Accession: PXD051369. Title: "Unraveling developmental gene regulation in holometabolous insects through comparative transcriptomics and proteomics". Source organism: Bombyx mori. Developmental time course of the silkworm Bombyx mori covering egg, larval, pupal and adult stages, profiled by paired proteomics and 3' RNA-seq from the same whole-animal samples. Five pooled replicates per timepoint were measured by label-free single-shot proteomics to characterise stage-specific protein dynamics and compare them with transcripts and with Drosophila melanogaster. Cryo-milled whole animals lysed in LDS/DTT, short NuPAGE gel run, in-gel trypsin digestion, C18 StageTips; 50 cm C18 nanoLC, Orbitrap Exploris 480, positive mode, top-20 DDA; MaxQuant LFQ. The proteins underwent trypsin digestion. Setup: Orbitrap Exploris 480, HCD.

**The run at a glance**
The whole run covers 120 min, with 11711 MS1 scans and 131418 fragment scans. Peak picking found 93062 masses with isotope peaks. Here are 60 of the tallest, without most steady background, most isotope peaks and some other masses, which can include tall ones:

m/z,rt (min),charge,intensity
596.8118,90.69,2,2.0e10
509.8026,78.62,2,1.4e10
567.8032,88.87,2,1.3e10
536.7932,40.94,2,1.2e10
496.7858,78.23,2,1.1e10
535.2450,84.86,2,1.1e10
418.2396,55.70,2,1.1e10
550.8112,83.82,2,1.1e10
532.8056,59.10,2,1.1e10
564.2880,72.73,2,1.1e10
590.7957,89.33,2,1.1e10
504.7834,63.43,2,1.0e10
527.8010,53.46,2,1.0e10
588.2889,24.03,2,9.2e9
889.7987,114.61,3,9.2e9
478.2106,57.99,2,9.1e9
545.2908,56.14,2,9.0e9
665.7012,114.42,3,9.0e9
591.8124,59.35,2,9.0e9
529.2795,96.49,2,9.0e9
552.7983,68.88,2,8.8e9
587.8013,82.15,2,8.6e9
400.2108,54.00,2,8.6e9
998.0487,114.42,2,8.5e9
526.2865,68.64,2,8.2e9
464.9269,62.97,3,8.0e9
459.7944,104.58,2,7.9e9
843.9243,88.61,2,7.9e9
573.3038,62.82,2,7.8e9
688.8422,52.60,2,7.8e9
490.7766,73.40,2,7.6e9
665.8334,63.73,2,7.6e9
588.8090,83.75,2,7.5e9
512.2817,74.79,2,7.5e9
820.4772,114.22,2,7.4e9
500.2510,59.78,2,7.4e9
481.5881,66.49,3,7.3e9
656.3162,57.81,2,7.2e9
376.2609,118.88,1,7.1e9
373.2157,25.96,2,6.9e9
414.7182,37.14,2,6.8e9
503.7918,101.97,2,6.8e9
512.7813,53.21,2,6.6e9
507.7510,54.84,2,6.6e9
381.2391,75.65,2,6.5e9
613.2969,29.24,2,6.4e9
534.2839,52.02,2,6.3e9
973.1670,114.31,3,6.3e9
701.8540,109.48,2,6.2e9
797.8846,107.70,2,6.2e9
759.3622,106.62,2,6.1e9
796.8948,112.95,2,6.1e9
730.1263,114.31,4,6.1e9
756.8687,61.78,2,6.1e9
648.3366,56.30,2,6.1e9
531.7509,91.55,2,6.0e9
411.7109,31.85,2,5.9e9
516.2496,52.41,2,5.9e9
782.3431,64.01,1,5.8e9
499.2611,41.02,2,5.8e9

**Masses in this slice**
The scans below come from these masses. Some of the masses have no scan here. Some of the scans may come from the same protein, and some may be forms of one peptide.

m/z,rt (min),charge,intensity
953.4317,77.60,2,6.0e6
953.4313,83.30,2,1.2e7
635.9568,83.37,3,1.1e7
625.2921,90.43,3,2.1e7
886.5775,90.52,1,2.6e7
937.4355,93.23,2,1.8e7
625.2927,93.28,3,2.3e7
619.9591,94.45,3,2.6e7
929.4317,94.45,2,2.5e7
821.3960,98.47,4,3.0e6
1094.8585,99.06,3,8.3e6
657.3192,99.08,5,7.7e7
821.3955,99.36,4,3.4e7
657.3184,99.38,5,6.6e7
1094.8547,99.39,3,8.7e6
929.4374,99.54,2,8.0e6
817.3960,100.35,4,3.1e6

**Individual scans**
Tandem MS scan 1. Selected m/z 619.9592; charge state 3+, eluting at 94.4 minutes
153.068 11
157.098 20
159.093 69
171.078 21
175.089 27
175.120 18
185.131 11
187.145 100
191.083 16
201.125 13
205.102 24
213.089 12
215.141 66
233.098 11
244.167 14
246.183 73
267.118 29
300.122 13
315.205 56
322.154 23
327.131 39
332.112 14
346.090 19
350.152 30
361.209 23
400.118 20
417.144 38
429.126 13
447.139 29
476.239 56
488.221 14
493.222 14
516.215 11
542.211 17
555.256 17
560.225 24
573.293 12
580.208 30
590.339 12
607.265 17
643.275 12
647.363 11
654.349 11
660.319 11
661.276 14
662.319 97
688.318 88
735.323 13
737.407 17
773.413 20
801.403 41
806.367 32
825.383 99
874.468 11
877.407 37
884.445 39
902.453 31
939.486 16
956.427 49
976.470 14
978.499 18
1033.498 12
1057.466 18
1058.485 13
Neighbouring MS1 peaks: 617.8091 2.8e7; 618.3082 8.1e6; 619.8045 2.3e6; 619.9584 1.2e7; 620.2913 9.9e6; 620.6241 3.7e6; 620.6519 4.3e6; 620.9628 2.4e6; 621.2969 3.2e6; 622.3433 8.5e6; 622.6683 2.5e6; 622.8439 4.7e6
Hits:
#1 KITDDDLTMYWDDVK - 99%
Fragment ions:
mz,ion
825.383,y6
662.319,y5
688.318,b6
246.183,y2
159.093,immonium W
476.239,y4
956.427,y7
801.403,b7
884.445,b8-H2O
417.144,WDD internal
902.453,b8
580.208,YWDD internal
447.139,TDDD internal
361.209,y3
773.413,a7
346.090,DDD internal
1057.466,y8
332.112,TDD internal
573.293,b5
1033.498,b9
516.215,WDDV internal

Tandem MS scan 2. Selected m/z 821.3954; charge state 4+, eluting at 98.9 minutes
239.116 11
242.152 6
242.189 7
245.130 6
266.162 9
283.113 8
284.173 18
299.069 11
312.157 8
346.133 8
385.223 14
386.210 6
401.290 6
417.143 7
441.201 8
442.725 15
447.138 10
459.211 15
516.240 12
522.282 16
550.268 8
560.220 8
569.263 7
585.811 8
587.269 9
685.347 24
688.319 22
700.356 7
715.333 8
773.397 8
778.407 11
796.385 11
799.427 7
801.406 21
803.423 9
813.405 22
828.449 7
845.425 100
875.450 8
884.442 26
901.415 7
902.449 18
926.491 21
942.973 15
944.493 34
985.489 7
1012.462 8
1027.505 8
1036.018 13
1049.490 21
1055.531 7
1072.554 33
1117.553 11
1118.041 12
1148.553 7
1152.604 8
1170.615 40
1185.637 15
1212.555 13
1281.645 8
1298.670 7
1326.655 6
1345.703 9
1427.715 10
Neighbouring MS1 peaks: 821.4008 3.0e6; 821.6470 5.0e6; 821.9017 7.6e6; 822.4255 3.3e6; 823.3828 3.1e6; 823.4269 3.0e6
Relative to scan 1, this peptide measures about 1424.70 Da heavier. Shared peaks include scan 1's b6, b7 and b8.
Hits:
#1 KITDDDLTM[Oxidation]YWDDVKEQPFLQYHTHK - 99%
Fragment ions:
mz,ion
1170.615,y9
884.442,b8-H2O
685.347,y5
688.319,b6
813.405,y6
801.406,b7
926.491,y7
1049.490,b9
902.449,b8
284.173,y2
522.282,y4
442.725,b8-H2O^2+
942.973,y15^2+
385.223,y3
1212.555,b10
1036.018,y16^2+
516.240,b9-H2O^2+
1117.553,y17^2+
796.385,y6-NH3
778.407,y12^2+
239.116,HT internal
447.138,TDDD internal
1427.715,y11
266.162,y2-H2O
1281.645,y10-NH3
1152.604,y9-H2O
1027.505,y16-NH3^2+
585.811,y9^2+
417.143,WDD internal
985.489,b9-CH4SO
242.189,b2
1148.553,b10-CH4SO
1298.670,y10
245.130,PF internal
242.152,LQ internal

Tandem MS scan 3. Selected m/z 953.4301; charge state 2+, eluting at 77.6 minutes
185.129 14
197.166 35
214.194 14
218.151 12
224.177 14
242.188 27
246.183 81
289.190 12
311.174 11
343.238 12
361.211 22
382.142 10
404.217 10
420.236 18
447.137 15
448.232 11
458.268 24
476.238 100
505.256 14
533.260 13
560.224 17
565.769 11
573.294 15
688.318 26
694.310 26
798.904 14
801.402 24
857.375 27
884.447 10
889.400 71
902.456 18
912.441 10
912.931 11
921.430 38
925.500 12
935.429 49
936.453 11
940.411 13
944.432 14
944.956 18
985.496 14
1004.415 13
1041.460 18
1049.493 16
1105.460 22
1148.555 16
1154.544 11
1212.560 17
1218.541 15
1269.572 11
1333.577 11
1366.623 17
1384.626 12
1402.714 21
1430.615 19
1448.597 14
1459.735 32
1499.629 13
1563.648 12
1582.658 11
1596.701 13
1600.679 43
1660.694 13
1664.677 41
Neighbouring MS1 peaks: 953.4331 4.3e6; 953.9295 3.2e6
Compared with scan 1, this peptide measures about 47.99 Da heavier. The peaks in common include that scan's b5, b6, b7, b8, y2, y3 and y4. Moved by the same mass: scan 1's y7 to 1004.415, y8 to 1105.460.
Hits:
#1 KITDDDLTM[Oxidation]YW[Dioxidation]DDVK - 90%
Fragment ions:
mz,ion
476.238,y4
246.183,y2
1600.679,y13-CH4SO
1664.677,y13
921.430,precursor-CH4SO^2+
242.188,b2
857.375,y6
694.310,y5
688.318,b6
801.402,b7
458.268,b4
361.211,y3
1105.460,y8
1430.615,b11
902.456,b8
1041.460,y8-CH4SO
1212.560,b10
1366.623,b11-CH4SO
1148.555,b10-CH4SO
1049.493,b9
1218.541,y9
573.294,b5
447.137,TDDD internal
224.177,b2-H2O
985.496,b9-CH4SO
1448.597,y11
944.432,precursor-H2O^2+
214.194,a2
1004.415,y7
1660.694,b13
940.411,y7-CH4SO
1499.629,y12-CH4SO
1563.648,y12
343.238,b3
1333.577,y10
1269.572,y10-CH4SO
1154.544,y9-CH4SO
884.447,b8-H2O
382.142,YW[Dioxidation] internal

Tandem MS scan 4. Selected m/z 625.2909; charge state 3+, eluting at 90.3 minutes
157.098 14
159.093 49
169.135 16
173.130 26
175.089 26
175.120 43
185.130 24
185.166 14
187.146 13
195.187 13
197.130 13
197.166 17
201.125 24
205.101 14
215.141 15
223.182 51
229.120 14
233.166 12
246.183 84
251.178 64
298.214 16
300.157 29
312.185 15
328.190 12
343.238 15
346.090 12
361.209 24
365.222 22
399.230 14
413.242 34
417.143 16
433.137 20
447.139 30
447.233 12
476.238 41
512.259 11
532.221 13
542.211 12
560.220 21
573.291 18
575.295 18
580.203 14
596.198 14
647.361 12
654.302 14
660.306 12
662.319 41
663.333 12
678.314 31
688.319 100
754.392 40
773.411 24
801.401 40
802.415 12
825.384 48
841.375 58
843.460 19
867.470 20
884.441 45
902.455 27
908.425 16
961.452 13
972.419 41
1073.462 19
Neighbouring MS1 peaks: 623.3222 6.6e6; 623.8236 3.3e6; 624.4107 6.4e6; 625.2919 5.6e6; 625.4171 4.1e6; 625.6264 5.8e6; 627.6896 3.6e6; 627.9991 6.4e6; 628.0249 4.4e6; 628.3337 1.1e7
Compared with scan 1, this peptide measures about 16.00 Da heavier. Recurring here: that scan's b6, b7, b8, y2, y3, y4, y5 and y6. Shifted by that mass: that scan's y7 to 972.419, y8 to 1073.462.
Hits:
#1 KITDDDLTM[Oxidation]YWDDVK - 98%
Fragment ions:
mz,ion
688.319,b6
246.183,y2
159.093,immonium W
825.384,y6
884.441,b8-H2O
476.238,y4
972.419,y7
662.319,y5
801.401,b7
447.139,TDDD internal
902.455,b8
361.209,y3
773.411,a7
1073.462,y8
573.291,b5
908.425,y7-CH4SO
417.143,WDD internal
343.238,b3
580.203,YWDD internal
346.090,DDD internal
Looks chimeric with: KVETALSNYLELAEHR (3+), giving y1 175.120, y4 512.259, y6 754.392, b8 843.460, y7 867.470

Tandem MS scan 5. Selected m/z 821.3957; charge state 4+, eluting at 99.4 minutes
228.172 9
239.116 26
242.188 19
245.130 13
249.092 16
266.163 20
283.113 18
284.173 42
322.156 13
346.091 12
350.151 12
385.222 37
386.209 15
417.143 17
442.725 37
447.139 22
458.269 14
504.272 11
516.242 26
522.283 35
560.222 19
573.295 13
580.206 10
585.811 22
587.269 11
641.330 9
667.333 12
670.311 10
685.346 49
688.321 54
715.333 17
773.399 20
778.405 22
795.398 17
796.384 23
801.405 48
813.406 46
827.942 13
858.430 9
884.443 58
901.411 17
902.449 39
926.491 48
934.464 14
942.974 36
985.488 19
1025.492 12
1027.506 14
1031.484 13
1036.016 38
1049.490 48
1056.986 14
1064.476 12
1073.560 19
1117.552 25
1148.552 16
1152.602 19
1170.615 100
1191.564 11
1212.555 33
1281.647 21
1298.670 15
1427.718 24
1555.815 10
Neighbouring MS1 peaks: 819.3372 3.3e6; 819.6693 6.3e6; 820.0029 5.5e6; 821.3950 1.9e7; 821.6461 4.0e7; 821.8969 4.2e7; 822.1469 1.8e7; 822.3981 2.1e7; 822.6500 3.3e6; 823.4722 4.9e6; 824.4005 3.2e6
Same precursor as scan 2. The peaks in common include that scan's y9, y9^2+, y10, y11, y12^2+, y15^2+, y16^2+ and y17^2+.
Hits:
#1 KITDDDLTM[Oxidation]YWDDVKEQPFLQYHTHK - 99%
Fragment ions:
mz,ion
1170.615,y9
884.443,b8-H2O
688.321,b6
685.346,y5
926.491,y7
1049.490,b9
801.405,b7
813.406,y6
284.173,y2
902.449,b8
1036.016,y16^2+
442.725,b8-H2O^2+
385.222,y3
942.974,y15^2+
522.283,y4
1212.555,b10
516.242,b9-H2O^2+
239.116,HT internal
1117.552,y17^2+
1427.718,y11
796.384,y6-NH3
585.811,y9^2+
447.139,TDDD internal
778.405,y12^2+
1281.647,y10-NH3
266.163,y2-H2O
1152.602,y9-H2O
985.488,b9-CH4SO
1073.560,y8
242.188,b2
795.398,y6-H2O
417.143,WDD internal
249.092,TM[Oxidation] internal
1148.552,b10-CH4SO
386.209,KEQ internal
1298.670,y10
934.464,y15-NH3^2+
1027.506,y16-NH3^2+
458.269,b4
1056.986,b17^2+
573.295,b5
827.942,y13^2+
322.156,YW-CO internal
1031.484,b9-H2O
245.130,PF internal
350.151,YW internal
346.091,DDD internal
667.333,y5-H2O
504.272,y4-H2O
1555.815,y12
580.206,YWDD internal
670.311,b6-H2O
641.330,y10-NH3^2+
228.172,VK internal

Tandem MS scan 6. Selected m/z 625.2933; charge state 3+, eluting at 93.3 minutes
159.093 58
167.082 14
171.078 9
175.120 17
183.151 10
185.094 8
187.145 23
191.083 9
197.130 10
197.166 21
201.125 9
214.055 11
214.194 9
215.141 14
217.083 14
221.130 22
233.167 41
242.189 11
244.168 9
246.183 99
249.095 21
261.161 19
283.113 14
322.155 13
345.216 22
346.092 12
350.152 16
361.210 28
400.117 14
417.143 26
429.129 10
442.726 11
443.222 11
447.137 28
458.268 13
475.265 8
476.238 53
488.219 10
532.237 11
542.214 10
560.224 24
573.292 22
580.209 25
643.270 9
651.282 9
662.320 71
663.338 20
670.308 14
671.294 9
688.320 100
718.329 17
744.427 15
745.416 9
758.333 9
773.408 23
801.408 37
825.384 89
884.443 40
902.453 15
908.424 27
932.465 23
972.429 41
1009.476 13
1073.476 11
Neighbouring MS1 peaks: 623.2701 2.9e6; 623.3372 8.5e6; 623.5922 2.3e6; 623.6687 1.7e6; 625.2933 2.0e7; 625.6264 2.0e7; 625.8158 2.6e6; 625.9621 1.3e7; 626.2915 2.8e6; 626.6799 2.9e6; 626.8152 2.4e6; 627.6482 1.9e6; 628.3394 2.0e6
Same precursor as scan 4, but 3 min later. Recurring here: that scan's b8, y2, y3, y4, y5, y6, y7 and y8.
Hits:
#1 KITDDDLTM[Oxidation]YWDDVK - 99%
Fragment ions:
mz,ion
688.320,b6
246.183,y2
825.384,y6
662.320,y5
159.093,immonium W
476.238,y4
972.429,y7
884.443,b8-H2O
801.408,b7
361.210,y3
447.137,TDDD internal
908.424,y7-CH4SO
417.143,WDD internal
580.209,YWDD internal
773.408,a7
187.145,IT-CO internal
573.292,b5
249.095,TM[Oxidation] internal
350.152,YW internal
902.453,b8
215.141,IT internal
670.308,b6-H2O
217.083,TD internal
1009.476,y8-CH4SO
458.268,b4
322.155,YW-CO internal
346.092,DDD internal
443.222,b8-NH3^2+
1073.476,y8
242.189,b2
442.726,b8-H2O^2+
197.130,IT-H2O internal
214.194,a2
671.294,b6-NH3

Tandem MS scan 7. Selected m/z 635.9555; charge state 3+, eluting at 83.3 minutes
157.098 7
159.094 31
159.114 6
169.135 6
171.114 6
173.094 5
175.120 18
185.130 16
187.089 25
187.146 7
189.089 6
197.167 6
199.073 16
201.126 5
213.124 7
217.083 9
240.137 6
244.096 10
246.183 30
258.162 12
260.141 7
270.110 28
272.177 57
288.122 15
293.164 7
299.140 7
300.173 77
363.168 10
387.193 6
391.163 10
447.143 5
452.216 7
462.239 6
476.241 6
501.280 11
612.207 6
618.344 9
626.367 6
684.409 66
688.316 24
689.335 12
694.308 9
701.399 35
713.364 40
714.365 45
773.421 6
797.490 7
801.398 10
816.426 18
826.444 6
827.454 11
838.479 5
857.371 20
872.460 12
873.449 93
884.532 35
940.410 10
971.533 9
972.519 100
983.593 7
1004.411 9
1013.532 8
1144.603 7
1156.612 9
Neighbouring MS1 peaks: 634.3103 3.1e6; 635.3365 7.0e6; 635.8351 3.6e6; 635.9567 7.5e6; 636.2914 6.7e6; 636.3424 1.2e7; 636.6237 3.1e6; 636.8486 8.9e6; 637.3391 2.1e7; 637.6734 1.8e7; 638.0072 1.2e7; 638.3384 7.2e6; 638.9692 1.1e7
Hits:
#1 KITDDDLTM[Oxidation]YW[Dioxidation]DDVK - 40%
Fragment ions:
mz,ion
159.094,immonium W
246.183,y2
688.316,b6
857.371,y6
801.398,b7
940.410,y7-CH4SO
694.308,y5
1004.411,y7
476.241,y4

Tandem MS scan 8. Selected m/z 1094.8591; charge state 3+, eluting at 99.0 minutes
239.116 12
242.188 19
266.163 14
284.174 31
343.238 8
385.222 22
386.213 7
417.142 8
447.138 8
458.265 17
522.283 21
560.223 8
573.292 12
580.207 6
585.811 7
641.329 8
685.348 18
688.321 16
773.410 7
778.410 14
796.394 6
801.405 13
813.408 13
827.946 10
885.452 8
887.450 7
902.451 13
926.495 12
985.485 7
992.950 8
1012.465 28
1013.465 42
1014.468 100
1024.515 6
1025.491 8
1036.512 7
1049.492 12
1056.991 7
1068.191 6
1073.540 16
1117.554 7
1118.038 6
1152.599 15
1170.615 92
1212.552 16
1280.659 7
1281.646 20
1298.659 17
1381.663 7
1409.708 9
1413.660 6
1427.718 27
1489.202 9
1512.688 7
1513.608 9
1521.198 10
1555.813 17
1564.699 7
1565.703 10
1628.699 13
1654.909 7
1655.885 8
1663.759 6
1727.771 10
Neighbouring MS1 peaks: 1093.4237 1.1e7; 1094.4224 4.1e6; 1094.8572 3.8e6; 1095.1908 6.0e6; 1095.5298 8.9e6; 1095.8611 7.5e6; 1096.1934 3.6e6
Same neutral mass as scan 5, at another charge and at about the same time. Shared peaks include that scan's y7, y9, y9^2+, y11, y12, y12^2+, y13^2+ and y17^2+.
Hits:
#1 KITDDDLTM[Oxidation]YWDDVKEQPFLQYHTHK - 99%
Fragment ions:
mz,ion
1014.468,y24^3+
1170.615,y9
284.174,y2
1427.718,y11
385.222,y3
522.283,y4
1281.646,y10-NH3
242.188,b2
685.348,y5
458.265,b4
1555.813,y12
688.321,b6
1212.552,b10
1152.599,y9-H2O
266.163,y2-H2O
778.410,y12^2+
1628.699,b13
813.408,y6
801.405,b7
902.451,b8
1049.492,b9
239.116,HT internal
926.495,y7
573.292,b5
827.946,y13^2+
1521.198,y24^2+
1565.703,b13-CH4SO M+1
1727.771,b14
1489.202,y24-CH4SO^2+
1409.708,y11-H2O
992.950,b16^2+
641.329,y10-NH3^2+
343.238,b3
885.452,y14^2+
417.142,WDD internal
447.138,TDDD internal
585.811,y9^2+
1056.991,b17^2+
773.410,a7
1280.659,y10-H2O
1564.699,b13-CH4SO
1512.688,y24-NH3^2+
1117.554,y17^2+
580.207,YWDD internal
1663.759,b14-CH4SO

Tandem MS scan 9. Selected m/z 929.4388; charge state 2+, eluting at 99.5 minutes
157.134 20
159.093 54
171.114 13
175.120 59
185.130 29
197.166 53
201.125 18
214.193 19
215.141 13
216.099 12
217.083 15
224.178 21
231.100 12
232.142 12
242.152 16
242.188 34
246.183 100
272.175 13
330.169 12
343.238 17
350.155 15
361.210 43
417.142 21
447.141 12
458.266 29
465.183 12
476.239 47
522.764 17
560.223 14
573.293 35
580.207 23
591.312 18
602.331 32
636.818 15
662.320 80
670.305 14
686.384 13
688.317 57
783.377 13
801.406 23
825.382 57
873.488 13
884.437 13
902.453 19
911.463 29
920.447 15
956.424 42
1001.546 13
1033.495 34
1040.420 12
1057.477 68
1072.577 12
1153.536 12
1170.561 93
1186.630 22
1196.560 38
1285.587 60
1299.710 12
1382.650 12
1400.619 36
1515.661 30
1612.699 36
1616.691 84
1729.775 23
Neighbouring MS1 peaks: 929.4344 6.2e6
The same neutral mass as scan 1, at another charge, but 5 min later. Shared peaks include that scan's b9, y2, y3, y4, y5, y6, y7 and y8.
Hits:
#1 KITDDDLTMYWDDVK - 99%
Fragment ions:
mz,ion
246.183,y2
1170.561,y9
1616.691,y13
662.320,y5
1057.477,y8
1285.587,y10
688.317,b6
825.382,y6
159.093,immonium W
476.239,y4
361.210,y3
956.424,y7
1196.560,b10
1612.699,b13
1400.619,y11
573.293,b5
242.188,b2
1033.495,b9
458.266,b4
801.406,b7
580.207,YWDD internal
1729.775,y14
417.142,WDD internal
224.178,b2-H2O
214.193,a2
902.453,b8
343.238,b3
350.155,YW internal
217.083,TD internal
670.305,b6-H2O
215.141,IT internal
884.437,b8-H2O
1153.536,y9-NH3
1382.650,b11
465.183,YWD internal
330.169,ITD internal
447.141,TDDD internal

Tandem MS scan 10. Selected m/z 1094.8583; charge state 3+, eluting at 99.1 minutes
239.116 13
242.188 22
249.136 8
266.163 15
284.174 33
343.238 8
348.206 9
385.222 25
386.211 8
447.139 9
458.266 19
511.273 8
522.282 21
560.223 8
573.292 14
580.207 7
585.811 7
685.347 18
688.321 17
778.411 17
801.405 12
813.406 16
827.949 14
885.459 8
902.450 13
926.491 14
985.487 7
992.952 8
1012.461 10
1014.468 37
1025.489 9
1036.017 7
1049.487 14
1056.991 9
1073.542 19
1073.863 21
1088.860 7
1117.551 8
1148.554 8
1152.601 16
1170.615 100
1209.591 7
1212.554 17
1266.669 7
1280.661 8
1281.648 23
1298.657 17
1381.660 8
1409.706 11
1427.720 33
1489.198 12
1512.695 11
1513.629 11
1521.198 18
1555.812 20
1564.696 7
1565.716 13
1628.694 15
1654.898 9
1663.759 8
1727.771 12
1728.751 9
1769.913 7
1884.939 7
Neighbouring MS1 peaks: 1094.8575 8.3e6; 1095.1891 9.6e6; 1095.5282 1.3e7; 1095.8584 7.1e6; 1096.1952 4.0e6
Same neutral mass as scan 2, in a different charge state and at about the same time. Shared peaks include scan 2's y6, y7, y9, y9^2+, y11, y12^2+, y16^2+ and y17^2+.
Hits:
#1 KITDDDLTM[Oxidation]YWDDVKEQPFLQYHTHK - 99%
Fragment ions:
mz,ion
1170.615,y9
1014.468,y24^3+
1427.720,y11
284.174,y2
385.222,y3
1281.648,y10-NH3
242.188,b2
522.282,y4
1555.812,y12
458.266,b4
685.347,y5
1521.198,y24^2+
1212.554,b10
688.321,b6
778.411,y12^2+
1152.601,y9-H2O
813.406,y6
1628.694,b13
266.163,y2-H2O
827.949,y13^2+
926.491,y7
1049.487,b9
573.292,b5
239.116,HT internal
902.450,b8
801.405,b7
1489.198,y24-CH4SO^2+
1727.771,b14
1409.706,y11-H2O
1512.695,y24-NH3^2+
1056.991,b17^2+
447.139,TDDD internal
1117.551,y17^2+
343.238,b3
885.459,y14^2+
992.952,b16^2+
1663.759,b14-CH4SO
1148.554,b10-CH4SO
1280.661,y10-H2O
1564.696,b13-CH4SO
585.811,y9^2+
1769.913,y14
1884.939,y15
1088.860,precursor-H2O^3+
985.487,b9-CH4SO
1036.017,y16^2+
580.207,YWDD internal

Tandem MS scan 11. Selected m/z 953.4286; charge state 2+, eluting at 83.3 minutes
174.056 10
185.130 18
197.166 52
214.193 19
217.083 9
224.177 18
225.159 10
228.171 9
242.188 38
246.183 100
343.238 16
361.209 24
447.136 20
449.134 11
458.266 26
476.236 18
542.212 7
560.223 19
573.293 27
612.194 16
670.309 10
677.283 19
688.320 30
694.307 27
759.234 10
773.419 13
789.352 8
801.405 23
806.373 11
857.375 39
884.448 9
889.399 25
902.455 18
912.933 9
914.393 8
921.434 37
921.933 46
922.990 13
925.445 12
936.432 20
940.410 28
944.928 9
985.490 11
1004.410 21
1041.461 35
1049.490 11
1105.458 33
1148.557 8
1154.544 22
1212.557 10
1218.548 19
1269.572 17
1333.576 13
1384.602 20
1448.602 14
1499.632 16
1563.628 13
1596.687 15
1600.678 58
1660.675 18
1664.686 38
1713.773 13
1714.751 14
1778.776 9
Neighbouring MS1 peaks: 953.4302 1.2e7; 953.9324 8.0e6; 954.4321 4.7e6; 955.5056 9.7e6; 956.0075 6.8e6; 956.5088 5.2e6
The same precursor as scan 3, but 6 min later. Recurring here: scan 3's y6, y7, y8, y9, y10, y11, y12 and y13.
Hits:
#1 KITDDDLTM[Oxidation]YW[Dioxidation]DDVK - 90%
Fragment ions:
mz,ion
246.183,y2
1600.678,y13-CH4SO
921.933,precursor-CH4SO^2+ M+1
857.375,y6
242.188,b2
1664.686,y13
921.434,precursor-CH4SO^2+
1041.461,y8-CH4SO
1105.458,y8
688.320,b6
940.410,y7-CH4SO
573.293,b5
694.307,y5
458.266,b4
361.209,y3
801.405,b7
1154.544,y9-CH4SO
1004.410,y7
1384.602,y11-CH4SO
447.136,TDDD internal
1218.548,y9
677.283,y5-NH3
214.193,a2
902.455,b8
224.177,b2-H2O
1660.675,b13
476.236,y4
1269.572,y10-CH4SO
343.238,b3
1499.632,y12-CH4SO
612.194,YW[Dioxidation]DD internal
1596.687,b13-CH4SO
1448.602,y11
1563.628,y12
1713.773,y14-CH4SO
1333.576,y10
449.134,W[Dioxidation]DD internal
1049.490,b9
985.490,b9-CH4SO
225.159,b2-NH3
670.309,b6-H2O
1212.557,b10
217.083,TD internal
228.171,y2-H2O
884.448,b8-H2O
944.928,precursor-NH3^2+
1148.557,b10-CH4SO

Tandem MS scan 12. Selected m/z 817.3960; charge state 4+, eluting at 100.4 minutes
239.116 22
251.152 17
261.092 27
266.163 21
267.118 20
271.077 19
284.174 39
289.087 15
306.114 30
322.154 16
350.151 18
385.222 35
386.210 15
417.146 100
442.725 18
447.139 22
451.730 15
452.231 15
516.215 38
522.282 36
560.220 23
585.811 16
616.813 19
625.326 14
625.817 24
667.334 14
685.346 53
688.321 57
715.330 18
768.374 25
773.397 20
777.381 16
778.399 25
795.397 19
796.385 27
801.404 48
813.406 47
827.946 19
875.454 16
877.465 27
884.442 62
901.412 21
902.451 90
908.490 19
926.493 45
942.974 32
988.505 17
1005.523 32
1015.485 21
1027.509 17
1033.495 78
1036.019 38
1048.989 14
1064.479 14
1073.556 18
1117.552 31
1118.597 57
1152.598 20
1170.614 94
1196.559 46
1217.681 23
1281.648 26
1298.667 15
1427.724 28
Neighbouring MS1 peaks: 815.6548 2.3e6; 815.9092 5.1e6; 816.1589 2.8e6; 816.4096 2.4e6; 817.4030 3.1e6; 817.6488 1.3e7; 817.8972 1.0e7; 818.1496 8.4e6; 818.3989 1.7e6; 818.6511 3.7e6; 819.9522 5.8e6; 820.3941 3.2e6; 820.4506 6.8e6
Compared with scan 2, this peptide measures about 16.00 Da lighter. The peaks in common include scan 2's y7, y9, y9^2+, y10, y11, y15^2+, y16^2+ and y17^2+. Shifted by that mass: scan 2's b9 to 1033.495, b10 to 1196.559.
Hits:
#1 KITDDDLTMYWDDVKEQPFLQYHTHK - 99%
Fragment ions:
mz,ion
417.146,WDD internal
1170.614,y9
902.451,b8
1033.495,b9
884.442,b8-H2O
688.321,b6
685.346,y5
801.404,b7
813.406,y6
1196.559,b10
926.493,y7
284.174,y2
1036.019,y16^2+
516.215,WDDV internal
522.282,y4
385.222,y3
942.974,y15^2+
1117.552,y17^2+
1427.724,y11
796.385,y6-NH3
1281.648,y10-NH3
239.116,HT internal
447.139,TDDD internal
1015.485,b9-H2O
266.163,y2-H2O
1152.598,y9-H2O
795.397,y6-H2O
827.946,y13^2+
442.725,b8-H2O^2+
1073.556,y8
350.151,YW internal
1027.509,y16-NH3^2+
585.811,y9^2+
1298.667,y10
452.231,b8^2+ M+1
451.730,b8^2+
1048.989,b17^2+
667.334,y5-H2O

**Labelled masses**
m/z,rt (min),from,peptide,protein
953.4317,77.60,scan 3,KITDDDLTM[Oxidation]YW[Dioxidation]DDVK,VG
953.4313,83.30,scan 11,KITDDDLTM[Oxidation]YW[Dioxidation]DDVK,VG
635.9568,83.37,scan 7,KITDDDLTM[Oxidation]YW[Dioxidation]DDVK (only a guess),"VG, if the peptide is right"
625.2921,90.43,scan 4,KITDDDLTM[Oxidation]YWDDVK,VG
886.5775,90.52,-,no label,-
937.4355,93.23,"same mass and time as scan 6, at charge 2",KITDDDLTM[Oxidation]YWDDVK,VG
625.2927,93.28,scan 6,KITDDDLTM[Oxidation]YWDDVK,VG
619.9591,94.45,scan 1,KITDDDLTMYWDDVK,VG
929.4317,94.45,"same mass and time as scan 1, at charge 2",KITDDDLTMYWDDVK,VG
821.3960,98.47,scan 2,KITDDDLTM[Oxidation]YWDDVKEQPFLQYHTHK,VG
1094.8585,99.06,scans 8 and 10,KITDDDLTM[Oxidation]YWDDVKEQPFLQYHTHK,VG
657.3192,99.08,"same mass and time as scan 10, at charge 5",KITDDDLTM[Oxidation]YWDDVKEQPFLQYHTHK,VG
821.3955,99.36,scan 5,KITDDDLTM[Oxidation]YWDDVKEQPFLQYHTHK,VG
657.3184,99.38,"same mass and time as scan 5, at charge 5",KITDDDLTM[Oxidation]YWDDVKEQPFLQYHTHK,VG
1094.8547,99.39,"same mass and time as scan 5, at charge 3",KITDDDLTM[Oxidation]YWDDVKEQPFLQYHTHK,VG
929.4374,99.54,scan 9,KITDDDLTMYWDDVK,VG
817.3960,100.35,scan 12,KITDDDLTMYWDDVKEQPFLQYHTHK,VG

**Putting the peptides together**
- Scans 1, 2, 3, 4, 5, 6, 8, 9, 10, 11 and 12: 2 peptides of Vitellogenin (VG, Q27309). These scans cover residues 1540-1565 of its 1782 residues. Scan 7 may belong here too.